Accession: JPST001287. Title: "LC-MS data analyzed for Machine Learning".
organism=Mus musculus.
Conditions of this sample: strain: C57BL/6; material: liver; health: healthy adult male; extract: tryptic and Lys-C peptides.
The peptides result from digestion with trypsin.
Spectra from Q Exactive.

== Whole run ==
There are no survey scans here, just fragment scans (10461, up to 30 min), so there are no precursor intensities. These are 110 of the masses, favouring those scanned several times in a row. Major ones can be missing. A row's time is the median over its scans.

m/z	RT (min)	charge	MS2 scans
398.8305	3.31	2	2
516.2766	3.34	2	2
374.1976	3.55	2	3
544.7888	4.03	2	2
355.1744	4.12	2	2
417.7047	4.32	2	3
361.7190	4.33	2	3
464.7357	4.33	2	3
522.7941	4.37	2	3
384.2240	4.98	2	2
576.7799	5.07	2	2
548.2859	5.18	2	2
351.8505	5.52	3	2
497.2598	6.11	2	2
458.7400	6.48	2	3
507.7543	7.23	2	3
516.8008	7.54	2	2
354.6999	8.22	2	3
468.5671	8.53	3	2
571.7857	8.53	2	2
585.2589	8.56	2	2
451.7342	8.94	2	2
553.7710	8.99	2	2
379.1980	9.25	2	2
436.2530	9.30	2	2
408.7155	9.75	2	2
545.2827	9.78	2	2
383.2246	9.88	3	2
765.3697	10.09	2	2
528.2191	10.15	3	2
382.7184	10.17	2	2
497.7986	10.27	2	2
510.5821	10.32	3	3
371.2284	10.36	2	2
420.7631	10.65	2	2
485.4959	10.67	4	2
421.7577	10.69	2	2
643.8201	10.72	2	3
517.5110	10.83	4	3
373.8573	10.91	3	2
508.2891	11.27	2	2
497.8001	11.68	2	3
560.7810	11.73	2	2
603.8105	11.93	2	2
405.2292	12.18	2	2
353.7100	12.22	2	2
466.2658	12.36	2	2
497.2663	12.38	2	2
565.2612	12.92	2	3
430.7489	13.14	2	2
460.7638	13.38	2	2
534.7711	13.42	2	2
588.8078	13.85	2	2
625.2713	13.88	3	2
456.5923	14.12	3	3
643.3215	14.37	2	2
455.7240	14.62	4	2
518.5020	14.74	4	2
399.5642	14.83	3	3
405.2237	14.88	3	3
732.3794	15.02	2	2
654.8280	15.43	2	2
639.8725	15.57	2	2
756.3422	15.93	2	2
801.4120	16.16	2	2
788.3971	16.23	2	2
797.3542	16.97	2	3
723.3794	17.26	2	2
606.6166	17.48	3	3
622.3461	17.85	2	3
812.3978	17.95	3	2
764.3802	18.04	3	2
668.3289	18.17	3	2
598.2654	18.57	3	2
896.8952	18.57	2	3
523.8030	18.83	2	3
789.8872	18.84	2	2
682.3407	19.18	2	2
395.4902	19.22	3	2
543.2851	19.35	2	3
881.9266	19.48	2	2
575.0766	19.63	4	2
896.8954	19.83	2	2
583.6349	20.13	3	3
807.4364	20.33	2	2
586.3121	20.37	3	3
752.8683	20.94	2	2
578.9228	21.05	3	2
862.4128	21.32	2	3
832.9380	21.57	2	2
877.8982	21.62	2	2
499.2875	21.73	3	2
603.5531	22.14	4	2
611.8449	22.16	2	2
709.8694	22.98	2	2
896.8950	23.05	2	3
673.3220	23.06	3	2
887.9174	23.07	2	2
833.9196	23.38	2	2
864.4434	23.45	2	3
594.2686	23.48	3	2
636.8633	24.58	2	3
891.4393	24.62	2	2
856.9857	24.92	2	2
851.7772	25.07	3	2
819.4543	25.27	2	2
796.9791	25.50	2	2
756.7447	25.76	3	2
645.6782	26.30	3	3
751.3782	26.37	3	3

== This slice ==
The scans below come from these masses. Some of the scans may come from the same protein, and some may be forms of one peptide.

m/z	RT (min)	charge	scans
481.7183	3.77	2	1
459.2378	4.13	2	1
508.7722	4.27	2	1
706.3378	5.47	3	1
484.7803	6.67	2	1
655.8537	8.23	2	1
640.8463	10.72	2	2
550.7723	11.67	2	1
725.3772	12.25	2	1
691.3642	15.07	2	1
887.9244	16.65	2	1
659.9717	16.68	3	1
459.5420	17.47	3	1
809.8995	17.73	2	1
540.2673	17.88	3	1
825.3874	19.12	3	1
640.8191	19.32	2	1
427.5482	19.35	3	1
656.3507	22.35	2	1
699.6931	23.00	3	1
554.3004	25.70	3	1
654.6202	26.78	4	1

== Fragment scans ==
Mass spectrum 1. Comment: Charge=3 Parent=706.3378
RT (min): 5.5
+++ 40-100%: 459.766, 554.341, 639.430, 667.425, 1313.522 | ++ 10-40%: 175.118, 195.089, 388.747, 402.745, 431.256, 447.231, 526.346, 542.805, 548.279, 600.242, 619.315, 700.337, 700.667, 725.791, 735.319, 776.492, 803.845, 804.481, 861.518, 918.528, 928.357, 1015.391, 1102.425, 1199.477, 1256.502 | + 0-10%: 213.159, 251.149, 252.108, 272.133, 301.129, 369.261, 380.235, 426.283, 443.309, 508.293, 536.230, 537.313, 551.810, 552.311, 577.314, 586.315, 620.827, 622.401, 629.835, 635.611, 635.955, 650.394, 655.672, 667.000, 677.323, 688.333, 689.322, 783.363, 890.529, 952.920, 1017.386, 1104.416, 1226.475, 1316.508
Fragment ions:
- y1 +R, 175.118
- y4 +GTN, 447.231
- y5 +T, 548.279
- y6 +A, 619.315
- y8 +C(cys)S, 928.357
- y9 +S, 1015.391
- y10 +S, 1102.425
- y11 +P, 1199.477
- y11 2+, 600.242
- y12 +G, 1256.502
- y13 +G, 1313.522
- y14 2+ +H, 725.791
- b3 +RVL, 369.261
- b4 +G, 426.283
- b5 +Q, 554.341
- b6 +L, 667.425
- b7 +H, 804.481
- b7 2+, 402.745
- b8 2+ +G, 431.256
- b9 +G, 918.528
- b9 2+, 459.766
- b10 2+ +P, 508.293
- b11 2+ +S, 551.810
- y2-NH3, 272.133
- y7-H2O, 688.333
- y7-NH3, 689.322
- b5-NH3, 537.313
- b6-NH3, 650.394
- b11-H2O 2+, 542.805
- b12-H2O 2+, 586.315
- a5, 526.346
- a6, 639.430
- a7, 776.492
- a9, 890.529
- precursor-H2O 3+, 700.337
- precursor-NH3 3+, 700.667
- int. HG, 195.089
- int. VL, 213.159
- int. LH, 251.149
- int. HGG, 252.108
- b11 2+ M+1, 552.311
Candidates, best first:
1. RVLGQLHGGPSSC(cys)SATGTNR (90%)
From: Protease 1 (P15636, Achromobacter lyticus), a common contaminant

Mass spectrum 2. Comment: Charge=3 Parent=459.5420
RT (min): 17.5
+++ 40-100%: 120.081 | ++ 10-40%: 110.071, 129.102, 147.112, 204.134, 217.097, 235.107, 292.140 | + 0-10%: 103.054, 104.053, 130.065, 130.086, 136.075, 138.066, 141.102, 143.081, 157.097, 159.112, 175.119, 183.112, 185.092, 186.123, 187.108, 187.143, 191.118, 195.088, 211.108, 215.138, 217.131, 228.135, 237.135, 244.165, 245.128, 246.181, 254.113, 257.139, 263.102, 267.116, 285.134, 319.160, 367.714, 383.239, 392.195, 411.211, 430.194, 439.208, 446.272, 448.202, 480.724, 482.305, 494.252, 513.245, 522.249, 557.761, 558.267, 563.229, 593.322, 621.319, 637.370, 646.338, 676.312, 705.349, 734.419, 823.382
Fragment ions:
- y1 +K, 147.112
- y2 +G, 204.134
- y3 +N(deam), 319.160
- y4 +E, 448.202
- y5 +D, 563.229
- y6 +L, 676.312
- y7 +F, 823.382
- y8 2+ +H, 480.724
- y10 2+ +PG, 557.761
- b2 +FD, 263.102
- y1-H2O, 129.102
- y1-NH3, 130.086
- y2-H2O, 186.123
- y2-NH3, 187.108
- y4-H2O, 430.194
- a2, 235.107
- int. GH, 195.088
- int. HF-CO, 257.139
- int. HF, 285.134
- int. PGH, 292.140
- int. PGHF, 439.208
- int. HFLD, 513.245
- imm(H), 110.071
- imm(F), 120.081
- y10 2+ M+1, 558.267
Candidates, best first:
1. FDPGHFLDEN(deam)GK (99%)
From: Cytochrome P450 2C50 (Cyp2c50, Q91X77) (or a close relative)

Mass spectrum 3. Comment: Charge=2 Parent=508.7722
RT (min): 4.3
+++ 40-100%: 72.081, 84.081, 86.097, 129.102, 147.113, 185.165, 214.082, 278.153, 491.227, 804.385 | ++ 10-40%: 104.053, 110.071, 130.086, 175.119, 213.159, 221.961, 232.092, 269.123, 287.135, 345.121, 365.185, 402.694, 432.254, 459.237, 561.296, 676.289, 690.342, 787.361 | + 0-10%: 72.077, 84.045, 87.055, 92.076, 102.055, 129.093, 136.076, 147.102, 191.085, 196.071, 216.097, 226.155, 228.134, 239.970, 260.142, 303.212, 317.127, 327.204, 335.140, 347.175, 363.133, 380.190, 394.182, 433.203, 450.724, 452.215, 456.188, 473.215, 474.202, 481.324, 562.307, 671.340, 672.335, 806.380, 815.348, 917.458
Fragment ions:
- y1 +K, 147.113
- y2 +R, 303.212
- y3 +E, 432.254
- y4 +E, 561.296
- y5 +E, 690.342
- y6 +N, 804.385
- y6 2+, 402.694
- y7 +L, 917.458
- y7 2+, 459.237
- b2 +VL, 213.159
- b3 +N, 327.204
- y1-H2O, 129.102
- y1-NH3, 130.086
- y5-H2O, 672.335
- y6-NH3, 787.361
- y6-NH3 2+, 394.182
- y7-NH3 2+, 450.724
- a2, 185.165
- int. LN, 228.134
- imm(V), 72.081
- imm(E-H2O), 84.045
- imm(K-NH3), 84.081
- imm(L/I), 86.097
- imm(N), 87.055
- imm(E), 102.055
Candidates, best first:
1. VLNEEERK (99%)
From: Catalase (Cat, P24270)

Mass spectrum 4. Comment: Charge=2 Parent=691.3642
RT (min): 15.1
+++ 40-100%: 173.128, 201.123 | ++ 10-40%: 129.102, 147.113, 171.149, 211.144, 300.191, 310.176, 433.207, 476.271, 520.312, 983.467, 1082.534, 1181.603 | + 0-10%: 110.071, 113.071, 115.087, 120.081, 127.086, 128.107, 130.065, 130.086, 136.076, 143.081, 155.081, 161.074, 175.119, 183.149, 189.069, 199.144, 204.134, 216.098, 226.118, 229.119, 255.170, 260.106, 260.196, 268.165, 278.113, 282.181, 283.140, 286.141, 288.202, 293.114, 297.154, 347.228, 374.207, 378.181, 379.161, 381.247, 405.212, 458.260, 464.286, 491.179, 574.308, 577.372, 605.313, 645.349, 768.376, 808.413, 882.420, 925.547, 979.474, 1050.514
Fragment ions:
- y1 +K, 147.113
- y2 +I, 260.196
- y3 +S, 347.228
- y4 +E, 476.271
- y5 +E, 605.313
- y6 +Y, 768.376
- y7 +N, 882.420
- y8 +T, 983.467
- y9 +V, 1082.534
- y10 +V, 1181.603
- b2 +SI, 201.123
- b3 +V, 300.191
- y1-H2O, 129.102
- y1-NH3, 130.086
- y4-H2O, 458.260
- b3-H2O, 282.181
- b4-H2O, 381.247
- a2, 173.128
- int. VV-CO, 171.149
- int. VV, 199.144
- int. TN, 216.098
- int. NY, 278.113
- int. YE, 293.114
- int. TNY, 379.161
- imm(Y), 136.076
Candidates, best first:
1. SIVVTNYEESIK (99%)
From: 4-hydroxyphenylpyruvate dioxygenase (Hpd, P49429)

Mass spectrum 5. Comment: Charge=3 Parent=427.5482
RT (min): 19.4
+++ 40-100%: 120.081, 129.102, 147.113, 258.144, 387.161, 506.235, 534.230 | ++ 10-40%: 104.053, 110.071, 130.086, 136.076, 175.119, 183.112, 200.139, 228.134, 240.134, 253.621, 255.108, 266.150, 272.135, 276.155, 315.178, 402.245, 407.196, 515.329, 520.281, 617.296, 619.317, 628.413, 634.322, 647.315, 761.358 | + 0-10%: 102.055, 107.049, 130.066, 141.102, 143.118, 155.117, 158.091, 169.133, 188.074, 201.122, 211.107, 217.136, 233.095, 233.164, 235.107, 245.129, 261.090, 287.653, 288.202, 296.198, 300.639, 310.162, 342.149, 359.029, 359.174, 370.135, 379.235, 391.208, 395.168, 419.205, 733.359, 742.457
Fragment ions:
- y1 +K, 147.113
- y2 +E, 276.155
- y3 +M, 407.196
- y4 +L, 520.281
- y5 +N, 634.322
- b2 +DR, 272.135
- b3 +D, 387.161
- b4 +F, 534.230
- b5 +L, 647.315
- b6 +N, 761.358
- y1-H2O, 129.102
- y1-NH3, 130.086
- y2-H2O, 258.144
- y2-NH3 2+, 130.066
- y5-NH3, 617.296
- b2-NH3, 255.108
- b3-NH3, 370.135
- a4, 506.235
- a5, 619.317
- a6, 733.359
- int. LN-CO, 200.139
- int. LN, 228.134
- int. ME-CO, 233.095
- int. ME, 261.090
- int. NLM, 359.174
- int. RDF, 419.205
- imm(E), 102.055
- imm(M), 104.053
- imm(F), 120.081
Candidates, best first:
1. DRDFLNLMEK (99%)
From: Cytochrome P450 2C50 (Cyp2c50, Q91X77) (or a close relative)

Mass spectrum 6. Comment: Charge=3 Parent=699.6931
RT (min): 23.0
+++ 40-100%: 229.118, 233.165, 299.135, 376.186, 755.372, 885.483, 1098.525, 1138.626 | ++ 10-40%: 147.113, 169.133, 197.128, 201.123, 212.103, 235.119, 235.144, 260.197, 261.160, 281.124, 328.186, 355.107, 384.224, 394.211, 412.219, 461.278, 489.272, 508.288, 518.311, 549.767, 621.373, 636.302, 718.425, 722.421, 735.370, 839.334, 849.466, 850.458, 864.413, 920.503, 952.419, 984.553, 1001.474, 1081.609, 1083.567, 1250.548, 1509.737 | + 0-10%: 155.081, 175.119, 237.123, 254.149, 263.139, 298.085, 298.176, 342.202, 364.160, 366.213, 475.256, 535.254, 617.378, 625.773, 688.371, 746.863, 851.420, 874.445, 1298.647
Fragment ions:
- y1 +K, 147.113
- y2 +I, 260.197
- y4 +C(cam)D, 535.254
- y5 +T, 636.302
- y6 +V, 735.370
- y7 +E, 864.413
- y8 +H, 1001.474
- y9 +P, 1098.525
- y9 2+, 549.767
- y11 +SL, 1298.647
- y13 +PN, 1509.737
- y13 2+, 755.372
- b2 +FI, 261.160
- b3 +D, 376.186
- b4 +L, 489.272
- y13-NH3 2+, 746.863
- a2, 233.165
- a4, 461.278
- int. PNS-H2O, 281.124
- int. SLP, 298.176
- int. PNS, 299.135
- int. DLV, 328.186
- int. IDL, 342.202
- int. PHE, 364.160
- int. PNSL, 412.219
Candidates, best first:
1. FIDLVPNSLPHEVTC(cam)DIK (99%)
From: Cytochrome P450 2C50 (Cyp2c50, Q91X77)
Probably mixed in: LTTYAMTVPFVR, 2+, precursor 699.87. Ions: y1 175.119, y4 518.311, y5 617.378, y6 718.425, y7 849.466, y8 920.503, y9 1083.567

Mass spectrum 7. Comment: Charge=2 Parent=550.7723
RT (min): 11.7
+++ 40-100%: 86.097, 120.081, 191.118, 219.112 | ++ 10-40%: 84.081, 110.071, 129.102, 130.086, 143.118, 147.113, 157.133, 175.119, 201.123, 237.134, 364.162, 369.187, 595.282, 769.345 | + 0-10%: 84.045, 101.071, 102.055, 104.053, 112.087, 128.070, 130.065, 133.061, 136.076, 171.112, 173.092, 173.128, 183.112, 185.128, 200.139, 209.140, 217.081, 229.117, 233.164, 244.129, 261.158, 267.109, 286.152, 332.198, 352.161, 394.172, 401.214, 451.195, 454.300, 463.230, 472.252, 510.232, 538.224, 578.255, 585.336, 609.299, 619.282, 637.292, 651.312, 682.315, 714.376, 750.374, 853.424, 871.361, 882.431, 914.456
Fragment ions:
- y1 +N, 133.061
- y3 +HV, 369.187
- y5 +PE, 595.282
- y6 +S, 682.315
- y7 +S, 769.345
- y8 +L, 882.431
- b2 +AF, 219.112
- b3 +L, 332.198
- y3-NH3, 352.161
- y5-NH3, 578.255
- b4-H2O, 401.214
- a2, 191.118
- int. LS-CO, 173.128
- int. LS-H2O, 183.112
- int. LS, 201.123
- int. HV-CO, 209.140
- int. FL-CO, 233.164
- int. HV, 237.134
- int. FL, 261.158
- int. EH, 267.109
- int. PEH, 364.162
- int. SPEH, 451.195
- int. PEHV, 463.230
- imm(E-H2O), 84.045
- imm(L/I), 86.097
- imm(E), 102.055
- imm(H), 110.071
- imm(F), 120.081
Candidates, best first:
1. AFLSSPEHVN (99%)
From: Glutathione S-transferase P 1 (Gstp1, P19157) (or a close relative)

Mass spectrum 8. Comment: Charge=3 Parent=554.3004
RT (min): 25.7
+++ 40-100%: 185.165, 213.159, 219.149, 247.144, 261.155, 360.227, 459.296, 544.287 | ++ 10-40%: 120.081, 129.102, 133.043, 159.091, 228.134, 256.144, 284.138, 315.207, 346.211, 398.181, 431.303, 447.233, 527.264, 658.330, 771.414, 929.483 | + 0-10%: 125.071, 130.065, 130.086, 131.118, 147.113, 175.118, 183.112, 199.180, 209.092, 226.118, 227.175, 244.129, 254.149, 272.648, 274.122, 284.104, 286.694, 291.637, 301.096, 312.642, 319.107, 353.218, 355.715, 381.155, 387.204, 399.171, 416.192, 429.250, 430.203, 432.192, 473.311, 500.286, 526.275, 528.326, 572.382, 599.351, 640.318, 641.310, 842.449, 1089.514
Fragment ions:
- y1 +K, 147.113
- y2 +N, 261.155
- y3 +W, 447.233
- y4 +P, 544.287
- y4 2+, 272.648
- y5 +N, 658.330
- y6 +L, 771.414
- y7 +A, 842.449
- y8 +S, 929.483
- y9 +C(cam), 1089.514
- b2 +IV, 213.159
- b3 +F, 360.227
- b4 +V, 459.296
- b5 +L, 572.382
- y1-H2O, 129.102
- y1-NH3, 130.086
- y2-NH3, 244.129
- y4-H2O, 526.275
- y4-NH3, 527.264
- y5-NH3, 641.310
- a2, 185.165
- a4, 431.303
- int. VF-CO, 219.149
- int. LN, 228.134
- int. VF, 247.144
- int. PW-CO, 256.144
- int. LC(cam), 274.122
- int. PW, 284.138
- int. C(cam)SA-H2O, 301.096
- int. C(cam)SA, 319.107
- int. VFV, 346.211
- int. NPW, 398.181
- int. LC(cam)SA, 432.192
- imm(F), 120.081
- imm(C(cam)), 133.043
- imm(W), 159.091
Candidates, best first:
1. IVFVLC(cam)SALNPWNK (99%)
From: 4-hydroxyphenylpyruvate dioxygenase (Hpd, P49429)

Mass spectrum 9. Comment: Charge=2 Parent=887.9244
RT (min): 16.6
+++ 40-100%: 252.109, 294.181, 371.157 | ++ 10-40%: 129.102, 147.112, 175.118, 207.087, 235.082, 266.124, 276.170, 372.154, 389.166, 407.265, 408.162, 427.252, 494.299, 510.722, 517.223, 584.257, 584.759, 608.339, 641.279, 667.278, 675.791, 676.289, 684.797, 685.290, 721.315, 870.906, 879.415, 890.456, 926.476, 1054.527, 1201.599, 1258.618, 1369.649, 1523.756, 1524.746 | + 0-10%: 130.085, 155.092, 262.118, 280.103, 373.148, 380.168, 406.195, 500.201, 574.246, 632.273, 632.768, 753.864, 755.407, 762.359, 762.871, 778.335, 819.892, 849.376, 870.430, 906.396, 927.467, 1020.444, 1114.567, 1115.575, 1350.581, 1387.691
Fragment ions:
- y1 +K, 147.112
- y2 +F, 294.181
- y3 +L, 407.265
- y4 +S, 494.299
- y5 +N, 608.339
- y6 +F, 755.407
- y8 +GN, 926.476
- y10 +GA, 1054.527
- y11 +F, 1201.599
- y12 +G, 1258.618
- b2 +HN, 252.109
- b3 +H, 389.166
- b4 +Q, 517.223
- b5 +G, 574.246
- b6 +F, 721.315
- b7 +G, 778.335
- b8 +A, 849.376
- b9 +G, 906.396
- b10 +N, 1020.444
- b10 2+, 510.722
- b11 2+ +F, 584.257
- b12 2+ +N, 641.279
- b13 2+ +S, 684.797
- y1-H2O, 129.102
- y1-NH3, 130.085
- y2-H2O, 276.170
- y13-NH3, 1369.649
- y14-NH3 2+, 753.864
- b2-NH3, 235.082
- b3-H2O, 371.157
- b4-NH3, 500.201
- b12-H2O 2+, 632.273
- b12-NH3 2+, 632.768
- b13-H2O, 1350.581
- b13-H2O 2+, 675.791
- precursor-NH3 2+, 879.415
- int. NF, 262.118
- int. HQ, 266.124
- int. NHQ, 380.168
- b11 2+ M+1, 584.759
Candidates, best first:
1. HNHQGFGAGNFNSLFK (99%)
From: 4-hydroxyphenylpyruvate dioxygenase (Hpd, P49429)

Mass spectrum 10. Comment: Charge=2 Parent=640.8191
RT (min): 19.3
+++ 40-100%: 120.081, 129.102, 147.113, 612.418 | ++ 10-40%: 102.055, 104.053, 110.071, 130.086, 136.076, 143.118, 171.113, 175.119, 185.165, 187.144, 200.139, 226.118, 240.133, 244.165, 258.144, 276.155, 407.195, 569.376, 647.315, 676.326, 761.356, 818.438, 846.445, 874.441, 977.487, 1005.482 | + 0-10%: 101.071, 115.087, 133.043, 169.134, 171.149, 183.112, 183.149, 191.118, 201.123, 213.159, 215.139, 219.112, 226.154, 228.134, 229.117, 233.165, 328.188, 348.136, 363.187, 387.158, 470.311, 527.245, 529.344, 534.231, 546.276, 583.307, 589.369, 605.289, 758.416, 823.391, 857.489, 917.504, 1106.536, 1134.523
The same neutral mass as scan 5, in a different charge state and at about the same time. Shared peaks include scan 5's b3, b4, b5, b6, y1, y2 and y3.
Fragment ions:
- y1 +K, 147.113
- y2 +E, 276.155
- y3 +M, 407.195
- y9 2+, 583.307
- b3 +DRD, 387.158
- b4 +F, 534.231
- b5 +L, 647.315
- b6 +N, 761.356
- b7 +L, 874.441
- b8 +M, 1005.482
- b9 +E, 1134.523
- y1-H2O, 129.102
- y1-NH3, 130.086
- y2-H2O, 258.144
- a7, 846.445
- a8, 977.487
- a9, 1106.536
- imm(E), 102.055
- imm(M), 104.053
- imm(F), 120.081
Candidates, best first:
1. DRDFLNLMEK (99%)
From: Cytochrome P450 2C50 (Cyp2c50, Q91X77) (or a close relative)

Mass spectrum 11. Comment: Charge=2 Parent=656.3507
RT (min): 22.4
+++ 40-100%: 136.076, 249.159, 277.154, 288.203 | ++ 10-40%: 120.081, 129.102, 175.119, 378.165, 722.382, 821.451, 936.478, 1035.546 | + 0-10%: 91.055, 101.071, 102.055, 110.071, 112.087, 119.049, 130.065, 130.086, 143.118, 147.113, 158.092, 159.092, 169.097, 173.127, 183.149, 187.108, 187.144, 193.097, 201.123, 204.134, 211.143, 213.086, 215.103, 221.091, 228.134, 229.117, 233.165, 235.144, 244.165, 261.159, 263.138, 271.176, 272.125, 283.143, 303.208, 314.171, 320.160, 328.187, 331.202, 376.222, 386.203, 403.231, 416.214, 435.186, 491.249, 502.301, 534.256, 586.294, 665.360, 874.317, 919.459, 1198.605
Fragment ions:
- y1 +R, 175.119
- y2 +L, 288.203
- y3 +D, 403.231
- y4 +V, 502.301
- y5 +Y, 665.360
- y6 +G, 722.382
- y7 +V, 821.451
- y8 +D, 936.478
- y9 +V, 1035.546
- y10 +Y, 1198.605
- b2 +LY, 277.154
- b3 +V, 376.222
- b4 +D, 491.249
- y1-NH3, 158.092
- y2-NH3, 271.176
- y3-NH3, 386.203
- y8-NH3, 919.459
- a2, 249.159
- int. VD-CO, 187.108
- int. GY-CO, 193.097
- int. DL-CO, 201.123
- int. VD, 215.103
- int. GY, 221.091
- int. DL, 229.117
- int. YV-CO, 235.144
- int. YV, 263.138
- int. DVG, 272.125
- int. VDV, 314.171
- int. VGY, 320.160
- int. VDL, 328.187
- int. YVD, 378.165
- int. DVGY, 435.186
- imm(R-NH3), 112.087
- imm(Y), 136.076
Candidates, best first:
1. LYVDVGYVDLR (99%)
From: Solute carrier organic anion transporter family member 1B2 (Slco1b2, Q9JJL3)

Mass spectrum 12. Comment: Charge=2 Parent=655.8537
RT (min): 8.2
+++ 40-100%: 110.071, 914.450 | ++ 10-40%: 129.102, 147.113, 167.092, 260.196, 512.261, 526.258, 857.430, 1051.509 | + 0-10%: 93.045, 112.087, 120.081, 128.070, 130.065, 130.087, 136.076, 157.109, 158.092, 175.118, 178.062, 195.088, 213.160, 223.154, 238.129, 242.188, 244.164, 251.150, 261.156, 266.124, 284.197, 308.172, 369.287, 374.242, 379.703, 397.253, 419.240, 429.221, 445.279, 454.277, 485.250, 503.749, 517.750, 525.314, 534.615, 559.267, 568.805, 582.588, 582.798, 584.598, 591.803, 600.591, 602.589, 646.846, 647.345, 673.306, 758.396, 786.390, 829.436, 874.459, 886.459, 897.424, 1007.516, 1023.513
Fragment ions:
- y1 +K, 147.113
- y2 +L, 260.196
- y3 +H, 397.253
- y4 +G, 454.277
- y5 +A, 525.314
- b4, 559.267
- b5 +N, 673.306
- b6 +I, 786.390
- b7 +A, 857.430
- b7 2+, 429.221
- b8 +G, 914.450
- b9 +H, 1051.509
- b9 2+, 526.258
- b10 2+ +L, 582.798
- y1-H2O, 129.102
- y1-NH3, 130.087
- y2-H2O, 242.188
- y9-H2O 2+, 512.261
- b8-NH3, 897.424
- b9-NH3 2+, 517.750
- a6, 758.396
- a7, 829.436
- a8, 886.459
- a9, 1023.513
- precursor-H2O 2+, 646.846
- precursor-NH3 2+, 647.345
- int. GH-CO, 167.092
- int. GH, 195.088
- int. HL-CO, 223.154
- int. HL, 251.150
- int. AGH, 266.124
- int. GHL, 308.172
- imm(H), 110.071
- imm(R-NH3), 112.087
Candidates, best first:
1. RLC(cam)ENIAGHLK (99%)
From: Catalase (Cat, P24270)

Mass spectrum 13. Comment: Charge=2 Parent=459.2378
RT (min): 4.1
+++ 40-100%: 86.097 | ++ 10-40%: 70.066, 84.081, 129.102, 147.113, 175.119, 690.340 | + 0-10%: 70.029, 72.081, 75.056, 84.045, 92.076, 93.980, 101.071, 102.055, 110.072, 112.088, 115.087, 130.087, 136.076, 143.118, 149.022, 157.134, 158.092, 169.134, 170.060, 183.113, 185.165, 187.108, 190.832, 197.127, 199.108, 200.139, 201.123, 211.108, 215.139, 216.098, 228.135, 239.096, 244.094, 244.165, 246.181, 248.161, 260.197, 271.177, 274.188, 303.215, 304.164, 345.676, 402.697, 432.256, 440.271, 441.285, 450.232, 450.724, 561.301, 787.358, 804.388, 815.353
Against scan 3, this peptide measures about 99.07 Da lighter. Shared peaks include scan 3's y1, y2, y3, y4, y5, y6 and y6 2+. Moved by the same mass: scan 3's b3 to 228.135 (b2 here).
Fragment ions:
- y1 +K, 147.113
- y2 +R, 303.215
- y3 +E, 432.256
- y4 +E, 561.301
- y5 +E, 690.340
- y5 2+, 345.676
- y6 +N, 804.388
- y6 2+, 402.697
- b2 +LN, 228.135
- y1-H2O, 129.102
- y1-NH3, 130.087
- y6-NH3, 787.358
- b2-NH3, 211.108
- a2, 200.139
- precursor-H2O 2+, 450.232
- precursor-NH3 2+, 450.724
- int. NE-CO, 216.098
- int. NE, 244.094
- imm(E-H2O), 84.045
- imm(K-NH3), 84.081
- imm(L/I), 86.097
- imm(E), 102.055
- imm(R-NH3), 112.088
Candidates, best first:
1. LNEEERK (99%)
From: Catalase (Cat, P24270)

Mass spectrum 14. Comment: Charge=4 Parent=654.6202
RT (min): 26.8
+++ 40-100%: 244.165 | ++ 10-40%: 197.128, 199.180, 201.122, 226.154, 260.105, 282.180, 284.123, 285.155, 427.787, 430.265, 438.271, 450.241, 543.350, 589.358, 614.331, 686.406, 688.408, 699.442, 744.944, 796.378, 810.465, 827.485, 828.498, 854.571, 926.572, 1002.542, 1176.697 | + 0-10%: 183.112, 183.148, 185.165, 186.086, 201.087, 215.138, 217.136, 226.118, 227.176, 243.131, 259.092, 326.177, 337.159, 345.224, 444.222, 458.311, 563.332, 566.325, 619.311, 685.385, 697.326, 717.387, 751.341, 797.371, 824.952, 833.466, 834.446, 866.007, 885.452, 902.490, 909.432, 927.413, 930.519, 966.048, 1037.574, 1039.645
Fragment ions:
- y2 +PK, 244.165
- y4 +SV, 430.265
- y5 +I, 543.350
- y7 +GV, 699.442
- y8 +Q, 827.485
- y9 +V, 926.572
- y10 +L, 1039.645
- y11 +H, 1176.697
- y13 2+ +AQ, 688.408
- y14 2+ +L, 744.944
- y16 2+ +EL, 866.007
- y17 2+ +E, 930.519
- y18 2+ +A, 966.048
- b7, 614.331
- b10 +AAE, 885.452
- y2-H2O, 226.154
- y8-NH3, 810.465
- int. GMA, 260.105
- int. VQG, 285.155
- int. AQH, 337.159
Candidates, best first:
1. AVLGMAAAAEELLAQHLVQGVISVPK (99%)
From: Glycerate kinase (Glyctk, Q8QZY2)

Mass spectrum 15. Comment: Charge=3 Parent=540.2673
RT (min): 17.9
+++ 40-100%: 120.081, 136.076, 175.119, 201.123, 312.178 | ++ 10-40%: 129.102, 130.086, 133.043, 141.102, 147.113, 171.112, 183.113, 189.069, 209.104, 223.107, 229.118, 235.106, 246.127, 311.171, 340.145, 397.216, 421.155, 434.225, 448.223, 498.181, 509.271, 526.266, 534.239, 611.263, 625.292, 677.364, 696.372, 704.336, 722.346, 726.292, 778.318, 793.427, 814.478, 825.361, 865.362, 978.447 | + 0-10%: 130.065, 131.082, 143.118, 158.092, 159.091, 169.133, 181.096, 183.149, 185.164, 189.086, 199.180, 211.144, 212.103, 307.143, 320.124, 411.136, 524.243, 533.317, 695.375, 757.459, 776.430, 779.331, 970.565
Fragment ions:
- y1 +R, 175.119
- y3 +TC(cys), 498.181
- y4 +L, 611.263
- y5 +D, 726.292
- y6 +V, 825.361
- b5, 509.271
- b7 +VS, 695.375
- y1-NH3, 158.092
- b7-H2O, 677.364
- b8-H2O, 776.430
- a2, 169.133
Candidates, best first:
1. VPTPNVSVVDLTC(cys)R (85%)
From: Glyceraldehyde-3-phosphate dehydrogenase (Gapdh, P16858) (or a close relative)

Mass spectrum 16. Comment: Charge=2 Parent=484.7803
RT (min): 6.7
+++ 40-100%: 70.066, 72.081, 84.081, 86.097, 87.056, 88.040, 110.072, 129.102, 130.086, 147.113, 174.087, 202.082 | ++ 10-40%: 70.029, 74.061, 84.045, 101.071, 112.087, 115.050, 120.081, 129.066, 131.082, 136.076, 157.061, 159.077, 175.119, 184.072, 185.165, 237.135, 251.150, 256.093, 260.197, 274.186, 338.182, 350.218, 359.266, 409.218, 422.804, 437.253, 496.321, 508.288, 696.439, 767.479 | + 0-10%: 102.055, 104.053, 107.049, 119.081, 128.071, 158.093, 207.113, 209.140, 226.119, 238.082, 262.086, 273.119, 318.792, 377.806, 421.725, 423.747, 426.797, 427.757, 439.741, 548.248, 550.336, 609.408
Fragment ions:
- y1 +K, 147.113
- y2 +L, 260.197
- y3 +V, 359.266
- y4 +H, 496.321
- y5 +L, 609.408
- y6 +S, 696.439
- y7 +A, 767.479
- y8 2+ +S, 427.757
- b2 +NS, 202.082
- b3 +A, 273.119
- y1-H2O, 129.102
- y1-NH3, 130.086
- b2-H2O, 184.072
- b3-NH3, 256.093
- a1, 87.056
- a2, 174.087
- int. SA-CO, 131.082
- int. SA, 159.077
- int. HV-CO, 209.140
- int. HV, 237.135
- int. LH, 251.150
- int. SLH, 338.182
- int. LHV, 350.218
- int. ASLH, 409.218
- int. SLHV, 437.253
- imm(V), 72.081
- imm(K-NH3), 84.081
- imm(L/I), 86.097
- imm(H), 110.072
Candidates, best first:
1. NSASLHVLK (99%)
From: Solute carrier organic anion transporter family member 1B2 (Slco1b2, Q9JJL3)

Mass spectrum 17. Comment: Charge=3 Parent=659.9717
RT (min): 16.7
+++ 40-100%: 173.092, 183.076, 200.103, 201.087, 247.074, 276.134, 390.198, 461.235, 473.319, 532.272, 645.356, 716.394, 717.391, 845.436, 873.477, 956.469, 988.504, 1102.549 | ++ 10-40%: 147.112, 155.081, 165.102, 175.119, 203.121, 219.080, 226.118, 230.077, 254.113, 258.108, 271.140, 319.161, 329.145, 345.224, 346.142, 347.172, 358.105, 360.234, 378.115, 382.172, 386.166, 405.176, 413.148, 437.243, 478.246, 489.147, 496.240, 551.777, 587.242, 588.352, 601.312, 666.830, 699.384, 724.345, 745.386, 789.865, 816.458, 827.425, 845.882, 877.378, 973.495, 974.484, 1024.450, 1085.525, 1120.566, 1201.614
Fragment ions:
- y1 +K, 147.112
- y3 +RG, 360.234
- y4 +L, 473.319
- y5 +D, 588.352
- y6 +E, 717.391
- y7 +V, 816.458
- y8 +G, 873.477
- y8 2+, 437.243
- y9 +D, 988.504
- y10 +N, 1102.549
- y10 2+, 551.777
- y11 +V, 1201.614
- y11 2+, 601.312
- y12 2+ +M, 666.830
- y13 2+ +D, 724.345
- y14 2+ +M, 789.865
- b2 +EA, 201.087
- y6-H2O, 699.384
- y10-NH3, 1085.525
- b2-H2O, 183.076
- b3-H2O, 254.113
- b4-H2O, 382.172
- a2, 173.092
- int. AQ, 200.103
- int. MD-CO, 219.080
- int. ND, 230.077
- int. MD, 247.074
- int. AAQ, 271.140
- int. VND, 329.145
- int. DMV, 346.142
- int. MDM, 378.115
- int. VNDG, 386.166
Candidates, best first:
1. EAAQMDMVNDGVEDLRGK (99%)
From: Glutathione S-transferase P 1 (Gstp1, P19157)
Probably mixed in: EAFQEALAAAGDK, 2+, precursor 660.82. Ions: y3 319.161, y4 390.198, y5 461.235, y6 532.272, y7 645.356, y8 716.394, y9 845.436, y10 973.495, y11 1120.566

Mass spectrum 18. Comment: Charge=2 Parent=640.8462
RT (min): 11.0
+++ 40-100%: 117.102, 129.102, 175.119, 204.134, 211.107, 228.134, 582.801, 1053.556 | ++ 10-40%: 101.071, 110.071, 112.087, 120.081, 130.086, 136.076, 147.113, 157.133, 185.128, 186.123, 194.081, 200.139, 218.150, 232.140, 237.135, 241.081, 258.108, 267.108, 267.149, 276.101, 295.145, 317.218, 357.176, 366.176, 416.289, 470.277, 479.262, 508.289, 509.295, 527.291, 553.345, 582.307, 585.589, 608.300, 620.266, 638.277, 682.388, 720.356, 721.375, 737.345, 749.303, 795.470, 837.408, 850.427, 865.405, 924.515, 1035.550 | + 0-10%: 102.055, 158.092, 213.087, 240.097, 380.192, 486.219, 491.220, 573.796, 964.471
Fragment ions:
- y1 +K, 147.113
- y2 +G, 204.134
- y3 +I, 317.218
- y4 +V, 416.289
- y5 +H, 553.345
- y6 +E, 682.388
- y7 +I, 795.470
- y8 +E, 924.515
- y9 +E, 1053.556
- b2 +VQ, 228.134
- b3 +E, 357.176
- b4 +E, 486.219
- b7 +IEH, 865.405
- b8 +V, 964.471
- y1-H2O, 129.102
- y1-NH3, 130.086
- y2-H2O, 186.123
- y9-H2O, 1035.550
- y10-H2O 2+, 582.307
- y10-NH3 2+, 582.801
- b2-NH3, 211.107
- a2, 200.139
- a7, 837.408
- int. HV, 237.135
- int. QE-H2O, 240.097
- int. QE, 258.108
- int. EH, 267.108
- int. EHV, 366.176
- int. IEH, 380.192
- int. IEHV, 479.262
- imm(Q), 101.071
- imm(E), 102.055
- imm(H), 110.071
Candidates, best first:
1. VQEEIEHVIGK (99%)
From: Cytochrome P450 2C50 (Cyp2c50, Q91X77) (or a close relative)

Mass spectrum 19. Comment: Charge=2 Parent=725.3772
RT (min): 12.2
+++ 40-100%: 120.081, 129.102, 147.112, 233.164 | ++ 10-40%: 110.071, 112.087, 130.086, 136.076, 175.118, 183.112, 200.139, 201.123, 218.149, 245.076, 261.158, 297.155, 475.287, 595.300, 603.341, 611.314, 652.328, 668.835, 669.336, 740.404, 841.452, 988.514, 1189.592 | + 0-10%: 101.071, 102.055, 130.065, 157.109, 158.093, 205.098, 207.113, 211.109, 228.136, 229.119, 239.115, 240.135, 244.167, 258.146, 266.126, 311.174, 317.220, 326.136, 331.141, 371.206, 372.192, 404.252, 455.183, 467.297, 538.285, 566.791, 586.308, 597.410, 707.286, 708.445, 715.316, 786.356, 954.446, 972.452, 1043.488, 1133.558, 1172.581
Fragment ions:
- y1 +K, 147.112
- y2 +A, 218.149
- y3 +V, 317.220
- y4 +S, 404.252
- y5 +A, 475.287
- y6 +Q, 603.341
- y7 +H, 740.404
- y8 +T, 841.452
- y9 +F, 988.514
- y10 2+ +S, 538.285
- y11 2+ +G, 566.791
- y12 +G, 1189.592
- y12 2+, 595.300
- y13 2+ +F, 668.835
- b2 +LF, 261.158
- b13 2+, 652.328
- y1-H2O, 129.102
- y1-NH3, 130.086
- y2-H2O, 200.139
- y2-NH3, 201.123
- y12-NH3, 1172.581
- a2, 233.164
- int. FG, 205.098
- int. TH, 239.115
- int. ASV-H2O, 240.135
- int. ASV, 258.146
- int. HQ, 266.126
- imm(Q), 101.071
- imm(H), 110.071
- imm(F), 120.081
- y13 2+ M+1, 669.336
Candidates, best first:
1. LFGGSFTHQASVAK (99%)
From: Tripeptidyl-peptidase 1 (Tpp1, O89023)

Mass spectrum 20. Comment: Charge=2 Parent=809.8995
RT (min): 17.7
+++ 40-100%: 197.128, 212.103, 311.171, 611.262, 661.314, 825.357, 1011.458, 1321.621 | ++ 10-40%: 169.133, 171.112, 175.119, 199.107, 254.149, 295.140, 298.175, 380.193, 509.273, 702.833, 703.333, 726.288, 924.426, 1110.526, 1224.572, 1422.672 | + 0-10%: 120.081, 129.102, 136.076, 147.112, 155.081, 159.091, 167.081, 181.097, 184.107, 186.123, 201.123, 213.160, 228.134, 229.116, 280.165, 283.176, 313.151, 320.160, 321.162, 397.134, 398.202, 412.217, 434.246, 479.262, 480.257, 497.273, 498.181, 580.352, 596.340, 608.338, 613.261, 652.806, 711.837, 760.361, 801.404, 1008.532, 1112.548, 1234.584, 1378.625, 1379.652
Same neutral mass as scan 15, at another charge and at about the same time. The peaks in common include scan 15's b5, y1, y3, y4, y5 and y6.
Fragment ions:
- y1 +R, 175.119
- y2 +C(cys), 397.134
- y3 +T, 498.181
- y4 +L, 611.262
- y5 +D, 726.288
- y6 +V, 825.357
- y7 +V, 924.426
- y8 +S, 1011.458
- y9 +V, 1110.526
- y10 +N, 1224.572
- y11 +P, 1321.621
- y11 2+, 661.314
- y12 +T, 1422.672
- y12 2+, 711.837
- y13 2+ +P, 760.361
- b2 +VP, 197.128
- b3 +T, 298.175
- b5 +PN, 509.273
- b6 +V, 608.338
- b10, 1008.532
- y11-NH3 2+, 652.806
- y12-H2O 2+, 702.833
- b3-H2O, 280.165
- a2, 169.133
- int. PT-CO, 171.112
- int. PT-H2O, 181.097
- int. PN-CO, 184.107
- int. PT, 199.107
- int. DL-CO, 201.123
- int. PN, 212.103
- int. DL, 229.116
- int. TPN-H2O, 295.140
- int. PNV, 311.171
- int. TPN, 313.151
- int. PNVS, 398.202
- int. TPNV, 412.217
- int. PNVSV, 497.273
- int. PNVSVV, 596.340
- y12-H2O 2+ M+1, 703.333
Candidates, best first:
1. VPTPNVSVVDLTC(cys)R (90%)
From: Glyceraldehyde-3-phosphate dehydrogenase (Gapdh, P16858) (or a close relative)

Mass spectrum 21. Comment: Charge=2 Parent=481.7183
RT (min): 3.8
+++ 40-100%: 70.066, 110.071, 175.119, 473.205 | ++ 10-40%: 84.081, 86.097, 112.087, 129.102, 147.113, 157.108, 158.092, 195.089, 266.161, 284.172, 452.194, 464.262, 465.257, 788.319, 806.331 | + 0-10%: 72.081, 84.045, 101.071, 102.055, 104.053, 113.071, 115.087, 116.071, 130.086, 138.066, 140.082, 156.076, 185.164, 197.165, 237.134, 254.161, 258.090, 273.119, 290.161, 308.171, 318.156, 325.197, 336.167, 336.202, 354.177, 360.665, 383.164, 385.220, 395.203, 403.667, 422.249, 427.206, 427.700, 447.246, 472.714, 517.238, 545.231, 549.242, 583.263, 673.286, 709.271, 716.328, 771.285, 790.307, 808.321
Fragment ions:
- y1 +R, 175.119
- y4 +MQD, 549.242
- y5 +C(cam), 709.271
- y6 +P, 806.331
- y6 2+, 403.667
- b2 +RP, 254.161
- b4 +C(cam)M, 545.231
- b4 2+, 273.119
- b5 +Q, 673.286
- b6 +D, 788.319
- y1-H2O, 157.108
- y1-NH3, 158.092
- b2-NH3, 237.134
- b6-NH3, 771.285
- a4, 517.238
- precursor-H2O 2+, 472.714
- precursor-NH3 2+, 473.205
- int. PC(cam), 258.090
- imm(P), 70.066
- imm(Q-NH3), 84.045
- imm(Q), 101.071
- imm(M), 104.053
- imm(R-NH3), 112.087
Candidates, best first:
1. RPC(cam)MQDR (99%)
From: Cytochrome P450 2C50 (Cyp2c50, Q91X77) (or a close relative)

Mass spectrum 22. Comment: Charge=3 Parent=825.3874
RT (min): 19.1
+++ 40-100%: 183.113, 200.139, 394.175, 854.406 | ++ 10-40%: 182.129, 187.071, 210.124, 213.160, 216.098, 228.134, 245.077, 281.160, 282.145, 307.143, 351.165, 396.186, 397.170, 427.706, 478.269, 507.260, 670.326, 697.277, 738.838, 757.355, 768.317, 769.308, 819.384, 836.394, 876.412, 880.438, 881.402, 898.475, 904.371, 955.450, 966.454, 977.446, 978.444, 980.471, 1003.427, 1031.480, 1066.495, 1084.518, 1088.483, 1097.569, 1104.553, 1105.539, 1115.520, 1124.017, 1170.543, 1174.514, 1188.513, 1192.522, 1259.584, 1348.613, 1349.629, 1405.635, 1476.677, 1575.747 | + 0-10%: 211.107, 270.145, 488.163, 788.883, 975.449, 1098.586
Fragment ions: none made
Candidates, best first: no reliable match

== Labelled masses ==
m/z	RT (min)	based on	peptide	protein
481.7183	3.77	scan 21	RPC(cam)MQDR	Cyp2c50 (or a close relative)
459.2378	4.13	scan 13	LNEEERK	Cat
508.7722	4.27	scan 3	VLNEEERK	Cat
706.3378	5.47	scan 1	RVLGQLHGGPSSC(cys)SATGTNR	Protease 1 (P15636) of Achromobacter lyticus, a contaminant
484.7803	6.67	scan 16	NSASLHVLK	Slco1b2
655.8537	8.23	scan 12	RLC(cam)ENIAGHLK	Cat
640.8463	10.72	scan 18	VQEEIEHVIGK	Cyp2c50 (or a close relative)
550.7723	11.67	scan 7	AFLSSPEHVN	Gstp1 (or a close relative)
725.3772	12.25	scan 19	LFGGSFTHQASVAK	Tpp1
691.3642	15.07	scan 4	SIVVTNYEESIK	Hpd
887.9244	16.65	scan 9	HNHQGFGAGNFNSLFK	Hpd
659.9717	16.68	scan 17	EAAQMDMVNDGVEDLRGK	Gstp1
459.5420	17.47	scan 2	FDPGHFLDEN(deam)GK	Cyp2c50 (or a close relative)
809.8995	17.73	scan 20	VPTPNVSVVDLTC(cys)R	Gapdh (or a close relative)
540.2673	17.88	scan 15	VPTPNVSVVDLTC(cys)R	Gapdh (or a close relative)
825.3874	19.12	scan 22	unknown	-
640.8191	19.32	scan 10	DRDFLNLMEK	Cyp2c50 (or a close relative)
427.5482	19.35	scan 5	DRDFLNLMEK	Cyp2c50 (or a close relative)
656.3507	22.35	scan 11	LYVDVGYVDLR	Slco1b2
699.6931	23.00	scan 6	FIDLVPNSLPHEVTC(cam)DIK	Cyp2c50
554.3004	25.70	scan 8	IVFVLC(cam)SALNPWNK	Hpd
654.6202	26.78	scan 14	AVLGMAAAAEELLAQHLVQGVISVPK	Glyctk

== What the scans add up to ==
- Scans 2, 5, 6, 10, 18 and 21: 5 peptides of Cytochrome P450 2C50 (Cyp2c50, Q91X77). These scans cover residues 191-200, 323-333, 336-342, 358-375 and 407-418 of its 490 residues. 4 of the peptides could also come from a close relative.
- Scans 3, 12 and 13: 3 peptides of Catalase (Cat, P24270). These scans cover residues 450-468 of its 527 residues.
- Scans 4, 8 and 9: 3 peptides of 4-hydroxyphenylpyruvate dioxygenase (Hpd, P49429). These scans cover residues 67-80, 226-237 and 354-369 of its 393 residues.
- Scans 7 and 17: 2 peptides of Glutathione S-transferase P 1 (Gstp1, P19157). These scans cover residues 86-103 and 192-201 of its 210 residues. 1 of the peptides could also come from a close relative.
- Scans 11 and 16: 2 peptides of Solute carrier organic anion transporter family member 1B2 (Slco1b2, Q9JJL3). These scans cover residues 228-238 and 287-295 of its 689 residues.